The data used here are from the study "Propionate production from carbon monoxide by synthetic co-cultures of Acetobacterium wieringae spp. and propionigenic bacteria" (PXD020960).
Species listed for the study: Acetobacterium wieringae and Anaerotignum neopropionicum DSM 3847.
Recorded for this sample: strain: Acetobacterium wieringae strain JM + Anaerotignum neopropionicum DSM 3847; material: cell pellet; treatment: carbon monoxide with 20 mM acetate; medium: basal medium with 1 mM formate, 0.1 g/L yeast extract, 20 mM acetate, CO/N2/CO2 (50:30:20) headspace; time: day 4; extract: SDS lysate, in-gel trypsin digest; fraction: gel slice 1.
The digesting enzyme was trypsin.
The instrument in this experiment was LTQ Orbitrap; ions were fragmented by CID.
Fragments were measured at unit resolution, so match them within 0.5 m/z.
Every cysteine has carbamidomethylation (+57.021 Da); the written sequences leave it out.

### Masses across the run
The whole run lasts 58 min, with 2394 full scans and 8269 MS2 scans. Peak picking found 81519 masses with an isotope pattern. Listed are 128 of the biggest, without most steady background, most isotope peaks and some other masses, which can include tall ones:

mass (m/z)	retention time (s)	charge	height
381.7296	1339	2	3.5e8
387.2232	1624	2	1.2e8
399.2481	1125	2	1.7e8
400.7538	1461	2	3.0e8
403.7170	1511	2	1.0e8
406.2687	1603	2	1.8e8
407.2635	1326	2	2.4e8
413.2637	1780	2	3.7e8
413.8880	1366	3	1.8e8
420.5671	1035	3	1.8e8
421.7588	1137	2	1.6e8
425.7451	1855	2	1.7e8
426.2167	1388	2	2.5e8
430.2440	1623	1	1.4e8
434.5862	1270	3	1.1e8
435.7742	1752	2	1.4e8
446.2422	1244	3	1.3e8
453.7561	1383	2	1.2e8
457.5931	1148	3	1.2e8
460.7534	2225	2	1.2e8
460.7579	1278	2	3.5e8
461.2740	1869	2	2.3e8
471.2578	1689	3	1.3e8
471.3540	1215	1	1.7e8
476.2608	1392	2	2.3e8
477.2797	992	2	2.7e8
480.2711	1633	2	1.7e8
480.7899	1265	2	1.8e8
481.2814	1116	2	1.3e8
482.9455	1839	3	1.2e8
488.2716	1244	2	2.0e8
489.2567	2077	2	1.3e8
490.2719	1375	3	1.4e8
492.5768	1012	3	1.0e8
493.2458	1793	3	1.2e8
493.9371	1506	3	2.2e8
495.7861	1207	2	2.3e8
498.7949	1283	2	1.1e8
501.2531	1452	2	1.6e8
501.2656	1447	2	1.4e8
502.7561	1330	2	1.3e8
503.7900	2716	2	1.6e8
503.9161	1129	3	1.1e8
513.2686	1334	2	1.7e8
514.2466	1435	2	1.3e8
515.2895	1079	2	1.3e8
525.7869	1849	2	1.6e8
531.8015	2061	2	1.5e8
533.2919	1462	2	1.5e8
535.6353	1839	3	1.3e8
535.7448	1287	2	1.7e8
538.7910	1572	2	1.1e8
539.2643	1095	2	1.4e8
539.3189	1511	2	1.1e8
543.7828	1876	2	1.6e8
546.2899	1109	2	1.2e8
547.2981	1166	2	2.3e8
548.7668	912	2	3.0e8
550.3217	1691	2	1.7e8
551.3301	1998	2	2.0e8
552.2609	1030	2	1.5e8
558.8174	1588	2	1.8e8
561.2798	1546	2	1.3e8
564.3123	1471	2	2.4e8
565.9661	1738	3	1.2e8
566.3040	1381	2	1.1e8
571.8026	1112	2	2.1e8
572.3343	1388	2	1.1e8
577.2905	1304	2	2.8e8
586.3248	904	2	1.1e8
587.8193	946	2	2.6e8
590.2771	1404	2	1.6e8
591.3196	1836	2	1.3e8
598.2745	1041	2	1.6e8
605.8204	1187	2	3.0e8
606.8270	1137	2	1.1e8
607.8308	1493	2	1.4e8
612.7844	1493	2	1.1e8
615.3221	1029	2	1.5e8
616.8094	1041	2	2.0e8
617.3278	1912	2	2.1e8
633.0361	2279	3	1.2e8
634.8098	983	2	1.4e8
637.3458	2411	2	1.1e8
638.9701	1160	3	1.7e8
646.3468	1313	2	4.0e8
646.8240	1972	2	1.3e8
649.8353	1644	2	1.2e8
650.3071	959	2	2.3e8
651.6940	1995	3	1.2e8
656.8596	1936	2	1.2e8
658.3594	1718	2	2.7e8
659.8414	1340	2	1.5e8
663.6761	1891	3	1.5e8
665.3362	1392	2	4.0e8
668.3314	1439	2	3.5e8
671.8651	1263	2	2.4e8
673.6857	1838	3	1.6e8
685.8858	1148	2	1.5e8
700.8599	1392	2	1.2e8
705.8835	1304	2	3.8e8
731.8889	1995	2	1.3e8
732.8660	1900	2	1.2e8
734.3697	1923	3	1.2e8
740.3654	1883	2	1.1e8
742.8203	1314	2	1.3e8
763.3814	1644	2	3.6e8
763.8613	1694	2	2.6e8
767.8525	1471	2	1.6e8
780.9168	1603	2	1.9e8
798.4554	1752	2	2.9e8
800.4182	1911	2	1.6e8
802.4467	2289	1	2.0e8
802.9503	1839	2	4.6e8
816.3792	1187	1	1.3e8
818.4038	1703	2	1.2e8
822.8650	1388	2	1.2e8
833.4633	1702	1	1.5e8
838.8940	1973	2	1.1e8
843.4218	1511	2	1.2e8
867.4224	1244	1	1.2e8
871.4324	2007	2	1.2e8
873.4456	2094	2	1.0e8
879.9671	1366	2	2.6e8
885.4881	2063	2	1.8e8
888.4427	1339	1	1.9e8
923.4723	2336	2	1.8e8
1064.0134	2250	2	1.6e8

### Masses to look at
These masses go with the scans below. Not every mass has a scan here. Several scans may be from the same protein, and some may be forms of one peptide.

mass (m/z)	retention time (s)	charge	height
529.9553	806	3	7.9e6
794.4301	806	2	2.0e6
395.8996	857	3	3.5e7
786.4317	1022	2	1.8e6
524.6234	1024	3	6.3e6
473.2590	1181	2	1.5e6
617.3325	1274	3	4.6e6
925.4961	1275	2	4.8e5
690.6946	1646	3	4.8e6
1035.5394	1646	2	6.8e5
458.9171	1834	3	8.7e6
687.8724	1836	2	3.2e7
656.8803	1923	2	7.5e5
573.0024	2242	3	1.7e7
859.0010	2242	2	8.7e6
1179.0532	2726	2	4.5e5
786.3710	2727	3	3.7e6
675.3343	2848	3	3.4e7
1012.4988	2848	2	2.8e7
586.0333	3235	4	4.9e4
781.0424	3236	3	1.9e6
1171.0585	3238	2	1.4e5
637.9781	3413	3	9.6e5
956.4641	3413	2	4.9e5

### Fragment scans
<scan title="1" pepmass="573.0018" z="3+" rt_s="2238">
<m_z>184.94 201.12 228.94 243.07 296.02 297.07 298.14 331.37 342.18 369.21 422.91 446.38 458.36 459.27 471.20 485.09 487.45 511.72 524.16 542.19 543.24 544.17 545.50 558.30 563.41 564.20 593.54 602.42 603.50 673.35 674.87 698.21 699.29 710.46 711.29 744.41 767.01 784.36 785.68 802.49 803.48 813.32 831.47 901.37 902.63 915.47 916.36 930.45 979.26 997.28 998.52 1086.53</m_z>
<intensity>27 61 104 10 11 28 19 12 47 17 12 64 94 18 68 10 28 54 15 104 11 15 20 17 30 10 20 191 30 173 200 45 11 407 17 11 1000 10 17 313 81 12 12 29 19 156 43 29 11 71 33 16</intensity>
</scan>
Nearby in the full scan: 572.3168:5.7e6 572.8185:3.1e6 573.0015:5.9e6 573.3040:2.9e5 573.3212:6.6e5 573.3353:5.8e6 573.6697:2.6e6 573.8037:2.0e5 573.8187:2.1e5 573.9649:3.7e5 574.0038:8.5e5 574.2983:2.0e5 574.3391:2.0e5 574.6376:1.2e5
Fragment ions: y13²⁺ 767.01; y12²⁺ 710.46; y11²⁺ 674.87; y5 602.42; y13³⁺ 511.72; y3-NH3 342.18; y5 iso1 603.50; y10²⁺ 593.54
Shortlist:
1) ALIAYVLENKDQLVK [0.99]
Protein: Pyruvate:ferredoxin oxidoreductase (nifJ_3, A0A136WEC6, Anaerotignum neopropionicum)

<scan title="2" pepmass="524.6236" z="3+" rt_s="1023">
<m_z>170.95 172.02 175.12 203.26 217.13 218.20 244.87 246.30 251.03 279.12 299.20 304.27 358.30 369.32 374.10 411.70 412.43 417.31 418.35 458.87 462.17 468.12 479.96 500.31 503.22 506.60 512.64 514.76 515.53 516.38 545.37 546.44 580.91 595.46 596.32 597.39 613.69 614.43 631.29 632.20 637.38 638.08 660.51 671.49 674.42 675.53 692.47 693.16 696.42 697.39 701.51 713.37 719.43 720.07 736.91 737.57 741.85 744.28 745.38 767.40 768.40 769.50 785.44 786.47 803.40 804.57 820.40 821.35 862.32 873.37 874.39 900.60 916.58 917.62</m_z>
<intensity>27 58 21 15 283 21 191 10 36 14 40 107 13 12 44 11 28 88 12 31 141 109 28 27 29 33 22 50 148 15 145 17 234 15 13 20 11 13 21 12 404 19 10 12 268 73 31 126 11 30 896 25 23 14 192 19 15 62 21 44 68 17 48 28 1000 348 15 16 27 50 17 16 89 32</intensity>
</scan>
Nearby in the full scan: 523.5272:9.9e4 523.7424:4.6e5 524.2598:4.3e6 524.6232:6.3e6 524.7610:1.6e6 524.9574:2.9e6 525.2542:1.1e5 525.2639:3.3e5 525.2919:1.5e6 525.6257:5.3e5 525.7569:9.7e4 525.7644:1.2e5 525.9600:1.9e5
Fragment ions: y13²⁺ 701.51; y12²⁺ 637.38; y11²⁺ 580.91; y14²⁺ 736.91; y10²⁺ 545.37; y13-H2O³⁺ 462.17; y13³⁺ 468.12; b3 299.20; y6-H2O 697.39; y9²⁺ 479.96; b4 412.43; b14²⁺ 713.37
Shortlist:
1) VAQIAMGADKNQVVK [0.99]
Protein: Pyruvate:ferredoxin oxidoreductase (nifJ_3, A0A136WEC6, Anaerotignum neopropionicum)

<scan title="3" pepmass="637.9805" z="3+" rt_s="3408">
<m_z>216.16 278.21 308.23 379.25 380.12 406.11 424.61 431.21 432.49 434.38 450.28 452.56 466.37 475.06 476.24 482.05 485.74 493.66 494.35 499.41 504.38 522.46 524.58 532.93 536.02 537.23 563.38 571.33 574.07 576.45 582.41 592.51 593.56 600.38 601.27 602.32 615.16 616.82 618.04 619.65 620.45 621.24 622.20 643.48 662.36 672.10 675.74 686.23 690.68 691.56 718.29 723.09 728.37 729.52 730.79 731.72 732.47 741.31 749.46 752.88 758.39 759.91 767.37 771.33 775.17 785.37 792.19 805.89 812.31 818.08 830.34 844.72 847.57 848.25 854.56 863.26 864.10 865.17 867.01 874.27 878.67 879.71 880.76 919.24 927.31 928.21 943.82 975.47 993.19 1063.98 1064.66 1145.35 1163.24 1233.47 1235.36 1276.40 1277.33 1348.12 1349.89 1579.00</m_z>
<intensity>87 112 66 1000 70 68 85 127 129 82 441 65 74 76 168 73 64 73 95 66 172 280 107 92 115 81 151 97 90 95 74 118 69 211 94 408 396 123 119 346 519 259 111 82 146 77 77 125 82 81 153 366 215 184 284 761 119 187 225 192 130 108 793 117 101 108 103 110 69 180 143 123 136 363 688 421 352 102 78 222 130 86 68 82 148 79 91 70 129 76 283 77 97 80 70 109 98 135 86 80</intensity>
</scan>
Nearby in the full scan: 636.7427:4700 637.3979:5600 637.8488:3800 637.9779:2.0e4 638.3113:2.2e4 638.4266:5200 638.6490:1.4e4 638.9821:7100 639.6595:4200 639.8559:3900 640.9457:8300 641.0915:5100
Fragment ions: y3 379.25; b15²⁺ 767.37; b14²⁺ 731.72; y16-H2O²⁺ 854.56; y4 450.28; y16²⁺ 863.26; b14-H2O²⁺ 723.09; y9 1064.66; y6 749.46; b16²⁺ 818.08; y5 563.38; b15-H2O²⁺ 758.39; y2 278.21; y15²⁺ 805.89; y9²⁺ 532.93; b9²⁺ 424.61; y8-H2O 975.47; y3 iso1 380.12
Shortlist:
1) SVDASFAAVADEWIATMK [0.99]
Protein: Pyruvate:ferredoxin oxidoreductase (nifJ_3, A0A136WEC6, Anaerotignum neopropionicum)

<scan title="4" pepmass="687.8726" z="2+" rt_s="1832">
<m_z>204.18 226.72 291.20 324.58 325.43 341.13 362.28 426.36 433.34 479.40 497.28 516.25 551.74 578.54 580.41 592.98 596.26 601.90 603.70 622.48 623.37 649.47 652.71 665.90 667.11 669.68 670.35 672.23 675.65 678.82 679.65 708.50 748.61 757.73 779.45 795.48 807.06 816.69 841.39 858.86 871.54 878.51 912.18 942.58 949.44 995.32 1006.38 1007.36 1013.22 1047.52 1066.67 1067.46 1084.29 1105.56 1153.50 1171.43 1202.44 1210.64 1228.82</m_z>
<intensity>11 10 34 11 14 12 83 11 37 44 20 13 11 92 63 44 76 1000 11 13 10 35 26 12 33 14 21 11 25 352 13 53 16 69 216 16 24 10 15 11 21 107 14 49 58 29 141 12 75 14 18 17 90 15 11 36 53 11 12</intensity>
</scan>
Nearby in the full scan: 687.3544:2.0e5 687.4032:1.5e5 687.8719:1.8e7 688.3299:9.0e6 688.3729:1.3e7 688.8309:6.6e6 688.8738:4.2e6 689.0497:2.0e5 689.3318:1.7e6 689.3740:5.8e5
Fragment ions: y13²⁺ 601.90; p-H2O²⁺ 678.82; y8 779.45; y11 1006.38; y9 878.51; b7-H2O 578.54; b12 1084.29; y4 362.28; b7 596.26; y6 580.41; y10 949.44; y7 708.50; y13 1202.44; b10 942.58; y13-H2O²⁺ 592.98; b6-H2O 479.40; y5 433.34; b13 1171.43; b8-H2O 649.47; y3 291.20; b11-H2O 995.32; b6 497.28; y11 iso1 1007.36
Shortlist:
1) ATPVGAVAQFAASGK [0.99]
Protein: Pyruvate:ferredoxin oxidoreductase (nifJ_3, A0A136WEC6, Anaerotignum neopropionicum)

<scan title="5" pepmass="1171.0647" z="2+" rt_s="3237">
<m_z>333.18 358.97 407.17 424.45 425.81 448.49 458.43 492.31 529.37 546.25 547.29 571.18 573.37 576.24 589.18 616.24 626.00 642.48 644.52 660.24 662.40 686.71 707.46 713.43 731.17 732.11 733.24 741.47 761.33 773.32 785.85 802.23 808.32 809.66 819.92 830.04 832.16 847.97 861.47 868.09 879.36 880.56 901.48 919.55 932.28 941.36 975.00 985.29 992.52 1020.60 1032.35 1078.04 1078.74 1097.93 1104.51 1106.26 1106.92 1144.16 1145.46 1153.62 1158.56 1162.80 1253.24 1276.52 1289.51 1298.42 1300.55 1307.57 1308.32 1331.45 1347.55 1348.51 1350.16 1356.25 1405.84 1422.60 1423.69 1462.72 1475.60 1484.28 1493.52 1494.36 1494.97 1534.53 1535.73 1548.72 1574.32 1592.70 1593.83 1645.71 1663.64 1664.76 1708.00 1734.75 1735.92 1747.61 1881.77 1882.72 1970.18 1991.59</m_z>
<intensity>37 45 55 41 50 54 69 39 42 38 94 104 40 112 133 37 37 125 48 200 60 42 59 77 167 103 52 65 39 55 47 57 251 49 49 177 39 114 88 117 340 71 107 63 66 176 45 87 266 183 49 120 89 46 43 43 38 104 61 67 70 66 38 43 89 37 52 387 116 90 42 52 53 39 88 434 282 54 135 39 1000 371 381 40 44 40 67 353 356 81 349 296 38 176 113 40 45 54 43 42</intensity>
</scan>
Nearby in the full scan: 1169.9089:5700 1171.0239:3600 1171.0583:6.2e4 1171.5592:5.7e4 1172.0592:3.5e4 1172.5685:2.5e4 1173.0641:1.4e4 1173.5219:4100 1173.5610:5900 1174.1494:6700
Compared with scan 3, the neutral mass is about 429.20 Da heavier. Moved by the same mass, divided by the ion's charge: scan 3's y3 to 808.32 (y7 here), y4 to 879.36 (y8 here), y5 to 992.52 (y9 here), y9 to 1493.52 (y13 here), y15²⁺ to 1020.60 (y19²⁺ here).
Fragment ions: y13 1493.52; y12 1422.60; y11 1307.57; y13 iso1 1494.36; y14 iso1 1593.83; y14 1592.70; y15 1663.64; y8 879.36; y15 iso1 1664.76; y12 iso1 1423.69; y9 992.52; y7 808.32; b7-H2O 660.24; y19²⁺ 1020.60; y17²⁺ 941.36; y16 1734.75; b8-H2O 731.17; y13-H2O 1475.60; b6-H2O 589.18; y20²⁺ 1078.04; y16²⁺ 868.09; y16 iso1 1735.92; y5 576.24; b10-H2O 901.48; b8-H2O iso1 732.11; b13-H2O 1331.45; y11-H2O 1289.51; y18²⁺ 985.29; y15-H2O 1645.71; y8 iso1 880.56; b12-H2O 1145.46; b14 1462.72; y17 iso1 1882.72; y17 1881.77; y3 333.18
Shortlist:
1) SVDASFAAVADEWIATMKDGEK [0.90]
Protein: Pyruvate:ferredoxin oxidoreductase (nifJ_3, A0A136WEC6, Anaerotignum neopropionicum)

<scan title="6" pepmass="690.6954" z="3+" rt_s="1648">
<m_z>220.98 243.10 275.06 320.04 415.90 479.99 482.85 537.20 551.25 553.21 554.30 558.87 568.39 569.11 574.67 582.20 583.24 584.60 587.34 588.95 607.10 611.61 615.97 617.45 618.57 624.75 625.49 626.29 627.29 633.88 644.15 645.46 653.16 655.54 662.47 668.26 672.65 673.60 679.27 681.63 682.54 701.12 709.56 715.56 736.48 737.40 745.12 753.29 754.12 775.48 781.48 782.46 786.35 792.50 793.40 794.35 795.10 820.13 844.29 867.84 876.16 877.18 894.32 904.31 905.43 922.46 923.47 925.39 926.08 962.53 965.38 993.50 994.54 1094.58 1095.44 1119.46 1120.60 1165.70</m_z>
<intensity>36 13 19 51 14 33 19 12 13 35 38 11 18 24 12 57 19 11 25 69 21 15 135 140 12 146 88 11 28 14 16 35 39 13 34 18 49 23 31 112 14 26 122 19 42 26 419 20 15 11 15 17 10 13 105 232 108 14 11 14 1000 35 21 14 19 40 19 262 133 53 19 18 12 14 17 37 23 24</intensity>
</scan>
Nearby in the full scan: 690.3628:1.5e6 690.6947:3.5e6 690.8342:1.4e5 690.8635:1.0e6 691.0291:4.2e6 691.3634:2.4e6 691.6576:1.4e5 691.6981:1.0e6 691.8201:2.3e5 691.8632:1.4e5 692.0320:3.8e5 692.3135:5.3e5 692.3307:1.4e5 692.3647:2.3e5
Relative to scan 2, the neutral mass is about 498.22 Da heavier. The peaks in common include scan 2's y9²⁺. Moved by the same mass, divided by the ion's charge: scan 2's b14²⁺ to 962.53 (b18²⁺ here), y10²⁺ to 794.35 (y15²⁺ here).
Fragment ions: y16²⁺ 876.16; y14²⁺ 745.12; y17²⁺ 925.39; y15²⁺ 794.35; y17³⁺ 617.45; y13²⁺ 709.56; y11²⁺ 588.95; b5 582.20; b18²⁺ 962.53; b3 320.04; b6 653.16; b2 220.98; y12²⁺ 645.46; y10²⁺ 553.21; y9²⁺ 479.99; y5 587.34; b8 894.32; a7 753.29; b5 iso1 583.24
Shortlist:
1) GYVYVAQIAM[Oxidation]GADKNQVVK [0.99]
Protein: Pyruvate:ferredoxin oxidoreductase (nifJ_3, A0A136WEC6, Anaerotignum neopropionicum)

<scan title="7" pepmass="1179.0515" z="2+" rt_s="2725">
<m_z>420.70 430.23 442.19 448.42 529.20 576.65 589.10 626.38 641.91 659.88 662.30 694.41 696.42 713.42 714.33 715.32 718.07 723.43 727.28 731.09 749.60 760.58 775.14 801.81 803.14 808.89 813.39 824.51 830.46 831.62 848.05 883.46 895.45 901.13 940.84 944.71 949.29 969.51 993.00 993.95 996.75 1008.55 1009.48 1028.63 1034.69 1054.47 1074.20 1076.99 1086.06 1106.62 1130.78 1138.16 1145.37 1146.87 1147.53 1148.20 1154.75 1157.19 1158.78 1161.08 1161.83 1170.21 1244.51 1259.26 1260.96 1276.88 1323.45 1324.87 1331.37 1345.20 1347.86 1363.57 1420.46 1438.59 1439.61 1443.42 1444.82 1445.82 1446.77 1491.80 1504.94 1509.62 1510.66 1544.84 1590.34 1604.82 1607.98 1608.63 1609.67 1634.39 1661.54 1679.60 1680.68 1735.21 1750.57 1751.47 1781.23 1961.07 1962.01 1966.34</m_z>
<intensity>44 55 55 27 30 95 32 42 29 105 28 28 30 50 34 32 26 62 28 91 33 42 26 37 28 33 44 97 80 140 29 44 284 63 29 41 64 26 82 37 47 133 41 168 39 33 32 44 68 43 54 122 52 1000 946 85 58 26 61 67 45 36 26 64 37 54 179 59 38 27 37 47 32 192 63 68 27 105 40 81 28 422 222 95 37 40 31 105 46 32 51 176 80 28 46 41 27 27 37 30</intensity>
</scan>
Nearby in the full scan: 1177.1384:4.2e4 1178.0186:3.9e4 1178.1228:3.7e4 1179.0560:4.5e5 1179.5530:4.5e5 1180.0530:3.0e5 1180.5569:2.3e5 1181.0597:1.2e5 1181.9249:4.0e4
Against scan 5, this peptide measures about 15.97 Da heavier. Shifted by that mass: that scan's y7 to 824.51, y8 to 895.45, y9 to 1008.55, y11 to 1323.45, y12 to 1438.59.
Fragment ions: y13 1509.62; y8 895.45; y13 iso1 1510.66; y12 1438.59; y11 1323.45; y15 1679.60; y19²⁺ 1028.63; y15-H2O²⁺ 831.62; y9 1008.55; y14 1608.63; y7 824.51; b8-H2O 731.09; y18²⁺ 993.00; y15 iso1 1680.68; b9-H2O 830.46; y12 iso1 1439.61; y6 723.43; b5-H2O 442.19; y4-H2O 430.23; b12-H2O 1145.37; y14 iso1 1609.67; y9 iso1 1009.48; b6-H2O 589.10
Shortlist:
1) SVDASFAAVADEWIATM[Oxidation]KDGEK [0.99]
Protein: Pyruvate:ferredoxin oxidoreductase (nifJ_3, A0A136WEC6, Anaerotignum neopropionicum)

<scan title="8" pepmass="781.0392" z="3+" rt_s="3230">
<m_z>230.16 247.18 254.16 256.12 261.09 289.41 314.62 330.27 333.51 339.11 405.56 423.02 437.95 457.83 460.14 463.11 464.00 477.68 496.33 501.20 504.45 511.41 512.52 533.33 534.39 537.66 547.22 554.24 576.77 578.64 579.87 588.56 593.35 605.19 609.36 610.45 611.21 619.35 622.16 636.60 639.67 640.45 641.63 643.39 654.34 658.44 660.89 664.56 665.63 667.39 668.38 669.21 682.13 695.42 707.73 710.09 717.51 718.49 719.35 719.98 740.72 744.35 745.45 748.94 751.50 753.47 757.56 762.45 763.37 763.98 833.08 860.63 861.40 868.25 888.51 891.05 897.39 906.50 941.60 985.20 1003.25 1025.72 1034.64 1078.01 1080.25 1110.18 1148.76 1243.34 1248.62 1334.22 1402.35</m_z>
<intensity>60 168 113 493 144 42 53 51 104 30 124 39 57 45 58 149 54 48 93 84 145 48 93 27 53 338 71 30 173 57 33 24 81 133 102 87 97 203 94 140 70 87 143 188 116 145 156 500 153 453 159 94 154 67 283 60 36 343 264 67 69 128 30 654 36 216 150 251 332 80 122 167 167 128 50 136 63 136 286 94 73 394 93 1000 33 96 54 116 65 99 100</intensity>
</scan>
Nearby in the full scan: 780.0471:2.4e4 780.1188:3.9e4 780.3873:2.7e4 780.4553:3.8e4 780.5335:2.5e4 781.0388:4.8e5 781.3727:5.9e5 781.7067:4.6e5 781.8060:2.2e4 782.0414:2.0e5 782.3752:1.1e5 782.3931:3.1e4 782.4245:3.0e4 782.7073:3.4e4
The same neutral mass as scan 5, in a different charge state and at about the same time. Recurring here: that scan's y3, y16²⁺, y17²⁺, y18²⁺ and y20²⁺.
Fragment ions: y20²⁺ 1078.01; y17²⁺ 941.60; y6 707.73; y5 576.77; y16²⁺ 868.25; y3 333.51; y18²⁺ 985.20; b11 1034.64
Shortlist:
1) SVDASFAAVADEWIATMKDGEK [0.90]
Protein: Pyruvate:ferredoxin oxidoreductase (nifJ_3, A0A136WEC6, Anaerotignum neopropionicum)

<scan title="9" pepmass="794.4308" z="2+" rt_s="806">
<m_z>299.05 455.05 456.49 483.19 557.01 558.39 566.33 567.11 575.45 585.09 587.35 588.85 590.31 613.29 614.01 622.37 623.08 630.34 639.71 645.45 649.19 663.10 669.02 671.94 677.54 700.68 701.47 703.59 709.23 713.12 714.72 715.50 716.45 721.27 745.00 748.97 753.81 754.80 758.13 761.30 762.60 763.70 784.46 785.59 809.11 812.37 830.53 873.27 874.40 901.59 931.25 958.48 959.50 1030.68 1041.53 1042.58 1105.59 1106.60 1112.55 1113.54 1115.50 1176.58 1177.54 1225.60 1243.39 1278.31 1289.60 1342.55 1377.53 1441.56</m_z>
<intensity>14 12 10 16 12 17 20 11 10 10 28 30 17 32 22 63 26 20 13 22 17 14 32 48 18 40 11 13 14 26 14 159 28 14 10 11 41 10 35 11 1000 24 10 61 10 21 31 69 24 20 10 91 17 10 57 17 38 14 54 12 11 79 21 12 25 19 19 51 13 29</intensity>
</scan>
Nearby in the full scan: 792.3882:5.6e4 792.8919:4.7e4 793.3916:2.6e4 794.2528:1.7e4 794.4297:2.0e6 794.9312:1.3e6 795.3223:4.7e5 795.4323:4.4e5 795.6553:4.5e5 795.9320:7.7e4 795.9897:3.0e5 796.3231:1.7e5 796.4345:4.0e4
Compared with scan 6, the neutral mass is about 482.22 Da lighter. Shared peaks include that scan's y5, y11²⁺ and y12²⁺.
Fragment ions: y6 715.50; y9 958.48; y11 1176.58; b9 873.27; p-H2O²⁺ 785.59; b13 1342.55; y10 1105.59; b6-NH3 613.29; y7 830.53; y11²⁺ 588.85; b14 1441.56; y6 iso1 716.45; y5 587.35; b12 1243.39; b9 iso1 874.40; y12²⁺ 645.45; y11 iso1 1177.54; y7-H2O 812.37; b6 630.34; y8 901.59; y9 iso1 959.50; y10 iso1 1106.60
Shortlist:
1) VAQIAM[Oxidation]GADKNQVVK [0.99]
Protein: Pyruvate:ferredoxin oxidoreductase (nifJ_3, A0A136WEC6, Anaerotignum neopropionicum)

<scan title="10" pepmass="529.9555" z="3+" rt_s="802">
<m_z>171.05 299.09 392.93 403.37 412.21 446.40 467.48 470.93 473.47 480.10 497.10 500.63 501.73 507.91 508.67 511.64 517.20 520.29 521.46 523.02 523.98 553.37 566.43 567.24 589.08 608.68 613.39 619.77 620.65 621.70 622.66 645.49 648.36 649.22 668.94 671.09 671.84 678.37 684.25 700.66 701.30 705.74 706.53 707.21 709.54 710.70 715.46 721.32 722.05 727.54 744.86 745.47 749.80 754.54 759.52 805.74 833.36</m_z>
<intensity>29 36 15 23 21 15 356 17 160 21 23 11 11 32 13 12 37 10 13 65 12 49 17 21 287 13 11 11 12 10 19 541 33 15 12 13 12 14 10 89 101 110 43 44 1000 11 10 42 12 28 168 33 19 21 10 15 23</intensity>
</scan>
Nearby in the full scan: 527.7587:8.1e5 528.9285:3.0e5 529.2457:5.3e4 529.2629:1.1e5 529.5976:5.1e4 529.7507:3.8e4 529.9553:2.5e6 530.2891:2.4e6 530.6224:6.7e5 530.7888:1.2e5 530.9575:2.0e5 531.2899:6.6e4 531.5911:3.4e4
Against scan 2, the neutral mass is about 16.00 Da heavier. Shared peaks include scan 2's b3 and b4. Moved by the same mass, divided by the ion's charge: scan 2's b14²⁺ to 721.32, y10²⁺ to 553.37, y11²⁺ to 589.08, y12²⁺ to 645.49, y13²⁺ to 709.54.
Fragment ions: y13²⁺ 709.54; y12²⁺ 645.49; y13-H2O³⁺ 467.48; y11²⁺ 589.08; y14²⁺ 744.86; y13³⁺ or y4 473.47; y13-H2O²⁺ or y13-NH3²⁺ 700.66; y10²⁺ 553.37; b14²⁺ 721.32; b3 299.09; b2 171.05; y14³⁺ 497.10; b4 412.21
Shortlist:
1) VAQIAM[Oxidation]GADKNQVVK [0.99]
Protein: Pyruvate:ferredoxin oxidoreductase (nifJ_3, A0A136WEC6, Anaerotignum neopropionicum)

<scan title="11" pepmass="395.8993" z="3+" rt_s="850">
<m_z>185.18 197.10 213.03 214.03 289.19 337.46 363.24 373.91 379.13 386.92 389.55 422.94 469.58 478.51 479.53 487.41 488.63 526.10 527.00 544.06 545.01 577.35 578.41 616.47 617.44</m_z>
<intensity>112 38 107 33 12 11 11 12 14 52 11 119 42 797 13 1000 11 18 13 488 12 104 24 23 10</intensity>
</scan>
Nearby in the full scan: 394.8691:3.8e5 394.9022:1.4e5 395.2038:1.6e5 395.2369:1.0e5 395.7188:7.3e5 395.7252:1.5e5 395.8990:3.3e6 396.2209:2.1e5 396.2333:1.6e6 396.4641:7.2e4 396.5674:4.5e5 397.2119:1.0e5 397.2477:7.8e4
Fragment ions: no ion series assigned
Shortlist: unassigned

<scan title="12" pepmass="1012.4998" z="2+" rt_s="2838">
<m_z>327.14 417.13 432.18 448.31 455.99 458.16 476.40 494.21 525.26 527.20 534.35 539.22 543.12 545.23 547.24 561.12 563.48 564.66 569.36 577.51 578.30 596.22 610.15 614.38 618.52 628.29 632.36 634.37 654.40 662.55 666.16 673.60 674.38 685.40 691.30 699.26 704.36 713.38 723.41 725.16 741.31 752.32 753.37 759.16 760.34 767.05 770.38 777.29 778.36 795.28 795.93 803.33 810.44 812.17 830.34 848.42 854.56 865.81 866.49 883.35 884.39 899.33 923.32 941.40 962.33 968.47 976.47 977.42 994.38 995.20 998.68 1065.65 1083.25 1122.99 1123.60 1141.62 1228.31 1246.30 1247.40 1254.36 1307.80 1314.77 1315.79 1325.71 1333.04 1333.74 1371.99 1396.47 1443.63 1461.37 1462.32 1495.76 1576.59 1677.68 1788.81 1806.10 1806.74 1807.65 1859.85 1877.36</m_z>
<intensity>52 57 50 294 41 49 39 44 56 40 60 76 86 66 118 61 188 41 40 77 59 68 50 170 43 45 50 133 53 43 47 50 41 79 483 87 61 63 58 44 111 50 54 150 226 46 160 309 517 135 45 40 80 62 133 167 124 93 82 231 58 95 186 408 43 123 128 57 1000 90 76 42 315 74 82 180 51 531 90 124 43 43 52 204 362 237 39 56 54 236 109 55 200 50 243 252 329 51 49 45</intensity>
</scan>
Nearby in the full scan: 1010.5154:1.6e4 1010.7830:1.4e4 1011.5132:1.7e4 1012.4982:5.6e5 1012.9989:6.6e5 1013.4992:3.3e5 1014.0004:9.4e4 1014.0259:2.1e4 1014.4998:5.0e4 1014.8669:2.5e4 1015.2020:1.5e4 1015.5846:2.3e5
Fragment ions: b11-H2O or y10-H2O 994.38; y8 778.36; y7 691.30; y9 941.40; b19 1806.74; b12 1083.25; y4 448.31; b19-H2O 1788.81; b14 1333.74; b10 883.35; y8-H2O 760.34; y13 1325.71; b17 1576.59; y5 563.48; y9-H2O 923.32; y11 1141.62; b9 770.38; y6 634.37; y12 1254.36; b8 699.26; y11-H2O 1123.60; y5-H2O 545.23; b10 iso1 884.39; y15 1495.76; b16-H2O 1443.63; b4-H2O 327.14; b19 iso1 1807.65; b7-H2O 610.15; b9-H2O 752.32; b18 1677.68; b20-H2O 1859.85; b7 628.29; b12-H2O 1065.65; y5 iso1 564.66
Shortlist:
1) AASDALVAALEAYSGADTEAK [0.99]
Protein: Pyruvate:ferredoxin oxidoreductase (nifJ_3, A0A136WEC6, Anaerotignum neopropionicum)

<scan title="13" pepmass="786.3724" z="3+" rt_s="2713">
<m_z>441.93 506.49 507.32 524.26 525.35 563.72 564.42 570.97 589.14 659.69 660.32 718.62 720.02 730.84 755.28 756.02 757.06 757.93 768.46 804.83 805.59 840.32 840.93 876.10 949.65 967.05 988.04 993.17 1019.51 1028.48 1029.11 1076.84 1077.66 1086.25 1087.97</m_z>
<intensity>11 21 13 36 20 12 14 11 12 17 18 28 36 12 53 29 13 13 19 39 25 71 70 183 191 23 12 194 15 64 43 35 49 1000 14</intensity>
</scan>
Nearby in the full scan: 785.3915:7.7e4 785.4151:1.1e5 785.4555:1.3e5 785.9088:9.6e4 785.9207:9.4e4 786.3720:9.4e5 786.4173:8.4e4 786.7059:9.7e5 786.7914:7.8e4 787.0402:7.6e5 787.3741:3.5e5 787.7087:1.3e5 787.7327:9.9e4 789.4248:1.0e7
Against scan 5, this peptide measures about 15.98 Da heavier. Shifted by that mass, divided by the ion's charge: scan 5's y16²⁺ to 876.10, y17²⁺ to 949.65, y18²⁺ to 993.17, y19²⁺ to 1028.48, y20²⁺ to 1086.25.
Fragment ions: y20²⁺ 1086.25; y18²⁺ 993.17; y17²⁺ 949.65; y16²⁺ 876.10; y15²⁺ 840.32; y19²⁺ 1028.48; y13²⁺ 755.28; y14²⁺ 804.83; y12²⁺ 720.02
Shortlist:
1) SVDASFAAVADEWIATM[Oxidation]KDGEK [0.90]
Protein: Pyruvate:ferredoxin oxidoreductase (nifJ_3, A0A136WEC6, Anaerotignum neopropionicum)

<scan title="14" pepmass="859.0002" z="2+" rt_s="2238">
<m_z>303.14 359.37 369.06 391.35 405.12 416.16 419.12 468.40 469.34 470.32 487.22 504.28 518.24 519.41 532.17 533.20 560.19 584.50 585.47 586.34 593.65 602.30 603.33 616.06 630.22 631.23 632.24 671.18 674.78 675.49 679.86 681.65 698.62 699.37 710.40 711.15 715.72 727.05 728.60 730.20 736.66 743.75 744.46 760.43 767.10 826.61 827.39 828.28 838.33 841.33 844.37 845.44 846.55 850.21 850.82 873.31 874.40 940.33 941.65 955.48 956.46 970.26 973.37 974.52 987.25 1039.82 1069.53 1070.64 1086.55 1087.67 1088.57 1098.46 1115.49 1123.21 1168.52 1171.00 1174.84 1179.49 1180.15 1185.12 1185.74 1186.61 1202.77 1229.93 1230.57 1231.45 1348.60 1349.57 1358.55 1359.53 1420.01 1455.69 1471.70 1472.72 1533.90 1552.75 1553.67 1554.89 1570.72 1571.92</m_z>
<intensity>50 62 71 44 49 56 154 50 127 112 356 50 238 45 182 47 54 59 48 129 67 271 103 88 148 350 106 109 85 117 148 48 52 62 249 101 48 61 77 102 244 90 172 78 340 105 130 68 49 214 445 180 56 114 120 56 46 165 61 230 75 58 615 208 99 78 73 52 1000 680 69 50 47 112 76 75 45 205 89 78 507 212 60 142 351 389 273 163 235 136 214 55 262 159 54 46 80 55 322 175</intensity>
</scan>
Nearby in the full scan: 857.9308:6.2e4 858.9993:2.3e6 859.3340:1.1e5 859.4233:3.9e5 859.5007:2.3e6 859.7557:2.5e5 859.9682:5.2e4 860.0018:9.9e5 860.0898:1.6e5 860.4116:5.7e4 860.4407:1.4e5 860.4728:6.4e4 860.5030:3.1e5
The same neutral mass as scan 1, in a different charge state and at about the same time. The peaks in common include scan 1's y5, y11²⁺, y12²⁺ and y13²⁺.
Fragment ions: y9 1086.55; y9 iso1 1087.67; y8 973.37; y10 1185.74; y7 844.37; y4 487.22; b11 1230.57; b6 631.23; y13²⁺ 767.10; b14 1570.72; y11 1348.60; y5 602.30; b13 1471.70; y12²⁺ 710.40; b12 1358.55; y10 iso1 1186.61; y8 iso1 974.52; b5 532.17; y7 iso1 845.44; b7 744.46; y11 iso1 1349.57; b13 iso1 1472.72; b12²⁺ 679.86; b12 iso1 1359.53; y7-NH3 827.39; p-H2O²⁺ 850.21; b6 iso1 632.24; y5 iso1 603.33; y6 730.20; y11²⁺ 674.78; b14-NH3 1553.67; y10-NH3 1168.52; y9-NH3 1069.53; b4 369.06; y7-NH3 iso1 828.28; b8 873.31; y9-NH3 iso1 1070.64; b10-NH3 1098.46; a5 504.28; b10 1115.49; b5 iso1 533.20; b14-H2O 1552.75
Shortlist:
1) ALIAYVLENKDQLVK [0.99]
Protein: Pyruvate:ferredoxin oxidoreductase (nifJ_3, A0A136WEC6, Anaerotignum neopropionicum)

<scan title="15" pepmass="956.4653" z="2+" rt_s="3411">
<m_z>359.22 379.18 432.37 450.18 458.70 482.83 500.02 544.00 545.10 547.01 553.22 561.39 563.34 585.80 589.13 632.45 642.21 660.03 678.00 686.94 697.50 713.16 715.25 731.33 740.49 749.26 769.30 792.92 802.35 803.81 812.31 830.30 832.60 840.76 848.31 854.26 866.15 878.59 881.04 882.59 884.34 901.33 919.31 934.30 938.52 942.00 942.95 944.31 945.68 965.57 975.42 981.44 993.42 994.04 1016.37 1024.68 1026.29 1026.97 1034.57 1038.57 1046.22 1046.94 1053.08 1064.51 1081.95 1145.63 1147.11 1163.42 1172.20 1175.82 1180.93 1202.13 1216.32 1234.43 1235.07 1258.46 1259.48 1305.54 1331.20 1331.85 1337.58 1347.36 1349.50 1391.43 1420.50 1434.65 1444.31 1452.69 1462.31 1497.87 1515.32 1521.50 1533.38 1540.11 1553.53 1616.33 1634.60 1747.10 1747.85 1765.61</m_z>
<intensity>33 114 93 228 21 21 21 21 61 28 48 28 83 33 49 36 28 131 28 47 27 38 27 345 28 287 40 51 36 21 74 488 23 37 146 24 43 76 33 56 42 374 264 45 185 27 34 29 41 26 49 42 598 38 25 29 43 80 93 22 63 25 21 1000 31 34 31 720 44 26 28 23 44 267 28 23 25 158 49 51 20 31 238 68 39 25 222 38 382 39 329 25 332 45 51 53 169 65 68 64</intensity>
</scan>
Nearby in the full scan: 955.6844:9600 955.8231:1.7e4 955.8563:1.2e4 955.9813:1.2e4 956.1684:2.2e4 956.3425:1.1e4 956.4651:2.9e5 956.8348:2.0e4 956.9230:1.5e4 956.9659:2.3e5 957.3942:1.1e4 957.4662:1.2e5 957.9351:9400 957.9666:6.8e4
Same neutral mass as scan 3, at another charge and at about the same time. Shared peaks include scan 3's y3, y4, y5 and y9.
Fragment ions: y9 1064.51; y10 or b12 1163.42; y8 993.42; b9-H2O 830.30; b14 1462.31; b10-H2O 901.33; b8-H2O or y6-H2O 731.33; b15 1533.38; b8 or y6 749.26; y11 1234.43; b10 919.31; b13 1349.50; y4 450.18; b16 1634.60; y12 1305.54; b9 848.31; b7-H2O 660.03; y3 379.18; b11 1034.57; y5 563.34; b17 1765.61; y8-H2O 975.42; b6-H2O 589.13; y13 1452.69; b11-H2O 1016.37
Shortlist:
1) SVDASFAAVADEWIATMK [0.99]
Protein: Pyruvate:ferredoxin oxidoreductase (nifJ_3, A0A136WEC6, Anaerotignum neopropionicum)

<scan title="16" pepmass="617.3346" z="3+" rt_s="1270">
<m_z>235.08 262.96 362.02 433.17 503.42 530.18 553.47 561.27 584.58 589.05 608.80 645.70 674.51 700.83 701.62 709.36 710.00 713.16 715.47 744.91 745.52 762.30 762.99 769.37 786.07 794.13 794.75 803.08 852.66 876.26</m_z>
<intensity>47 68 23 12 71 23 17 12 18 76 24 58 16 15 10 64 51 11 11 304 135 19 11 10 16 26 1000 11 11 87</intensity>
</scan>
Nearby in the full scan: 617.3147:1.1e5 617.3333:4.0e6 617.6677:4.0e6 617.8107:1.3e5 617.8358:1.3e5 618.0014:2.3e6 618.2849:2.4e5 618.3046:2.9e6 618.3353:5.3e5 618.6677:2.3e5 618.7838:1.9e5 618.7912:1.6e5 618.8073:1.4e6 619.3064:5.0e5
Relative to scan 6, this peptide measures about 220.08 Da lighter. Shared peaks include scan 6's y11²⁺, y12²⁺, y13²⁺, y14²⁺, y15²⁺ and y16²⁺. Moved by the same mass: that scan's b5 to 362.02 (b3 here).
Fragment ions: y15²⁺ 794.75; y14²⁺ 744.91; b7 745.52; y16²⁺ 876.26; y11²⁺ 589.05; b2 262.96; y13²⁺ 709.36; y12²⁺ 645.70; a2 235.08; b3 362.02; y15³⁺ 530.18
Shortlist:
1) VYVAQIAM[Oxidation]GADKNQVVK [0.99]
Protein: Pyruvate:ferredoxin oxidoreductase (nifJ_3, A0A136WEC6, Anaerotignum neopropionicum)

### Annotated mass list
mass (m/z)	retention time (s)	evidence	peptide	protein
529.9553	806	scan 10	VAQIAM[Oxidation]GADKNQVVK	Pyruvate:ferredoxin oxidoreductase (A0A136WEC6)
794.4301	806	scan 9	VAQIAM[Oxidation]GADKNQVVK	Pyruvate:ferredoxin oxidoreductase (A0A136WEC6)
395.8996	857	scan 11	unassigned	-
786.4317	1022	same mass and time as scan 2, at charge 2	VAQIAMGADKNQVVK	Pyruvate:ferredoxin oxidoreductase (A0A136WEC6)
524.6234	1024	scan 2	VAQIAMGADKNQVVK	Pyruvate:ferredoxin oxidoreductase (A0A136WEC6)
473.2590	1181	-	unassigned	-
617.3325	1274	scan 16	VYVAQIAM[Oxidation]GADKNQVVK	Pyruvate:ferredoxin oxidoreductase (A0A136WEC6)
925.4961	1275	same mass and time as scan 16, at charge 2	VYVAQIAM[Oxidation]GADKNQVVK	Pyruvate:ferredoxin oxidoreductase (A0A136WEC6)
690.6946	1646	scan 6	GYVYVAQIAM[Oxidation]GADKNQVVK	Pyruvate:ferredoxin oxidoreductase (A0A136WEC6)
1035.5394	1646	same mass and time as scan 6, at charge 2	GYVYVAQIAM[Oxidation]GADKNQVVK	Pyruvate:ferredoxin oxidoreductase (A0A136WEC6)
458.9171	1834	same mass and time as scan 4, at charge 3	ATPVGAVAQFAASGK	Pyruvate:ferredoxin oxidoreductase (A0A136WEC6)
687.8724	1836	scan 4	ATPVGAVAQFAASGK	Pyruvate:ferredoxin oxidoreductase (A0A136WEC6)
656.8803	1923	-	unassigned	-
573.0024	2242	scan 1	ALIAYVLENKDQLVK	Pyruvate:ferredoxin oxidoreductase (A0A136WEC6)
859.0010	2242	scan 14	ALIAYVLENKDQLVK	Pyruvate:ferredoxin oxidoreductase (A0A136WEC6)
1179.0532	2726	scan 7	SVDASFAAVADEWIATM[Oxidation]KDGEK	Pyruvate:ferredoxin oxidoreductase (A0A136WEC6)
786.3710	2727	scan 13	SVDASFAAVADEWIATM[Oxidation]KDGEK	Pyruvate:ferredoxin oxidoreductase (A0A136WEC6)
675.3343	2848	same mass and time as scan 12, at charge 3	AASDALVAALEAYSGADTEAK	Pyruvate:ferredoxin oxidoreductase (A0A136WEC6)
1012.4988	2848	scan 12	AASDALVAALEAYSGADTEAK	Pyruvate:ferredoxin oxidoreductase (A0A136WEC6)
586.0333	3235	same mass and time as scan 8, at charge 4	SVDASFAAVADEWIATMKDGEK	Pyruvate:ferredoxin oxidoreductase (A0A136WEC6)
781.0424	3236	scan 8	SVDASFAAVADEWIATMKDGEK	Pyruvate:ferredoxin oxidoreductase (A0A136WEC6)
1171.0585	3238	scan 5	SVDASFAAVADEWIATMKDGEK	Pyruvate:ferredoxin oxidoreductase (A0A136WEC6)
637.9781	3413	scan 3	SVDASFAAVADEWIATMK	Pyruvate:ferredoxin oxidoreductase (A0A136WEC6)
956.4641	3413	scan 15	SVDASFAAVADEWIATMK	Pyruvate:ferredoxin oxidoreductase (A0A136WEC6)

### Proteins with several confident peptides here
- Scans 1, 2, 3, 4, 5, 6, 7, 8, 9, 10, 12, 13, 14, 15 and 16: 8 peptides of Pyruvate:ferredoxin oxidoreductase (nifJ_3, A0A136WEC6, Anaerotignum neopropionicum). These scans cover residues 901-922, 925-960, 1010-1024 and 1039-1057 of its 1175 residues.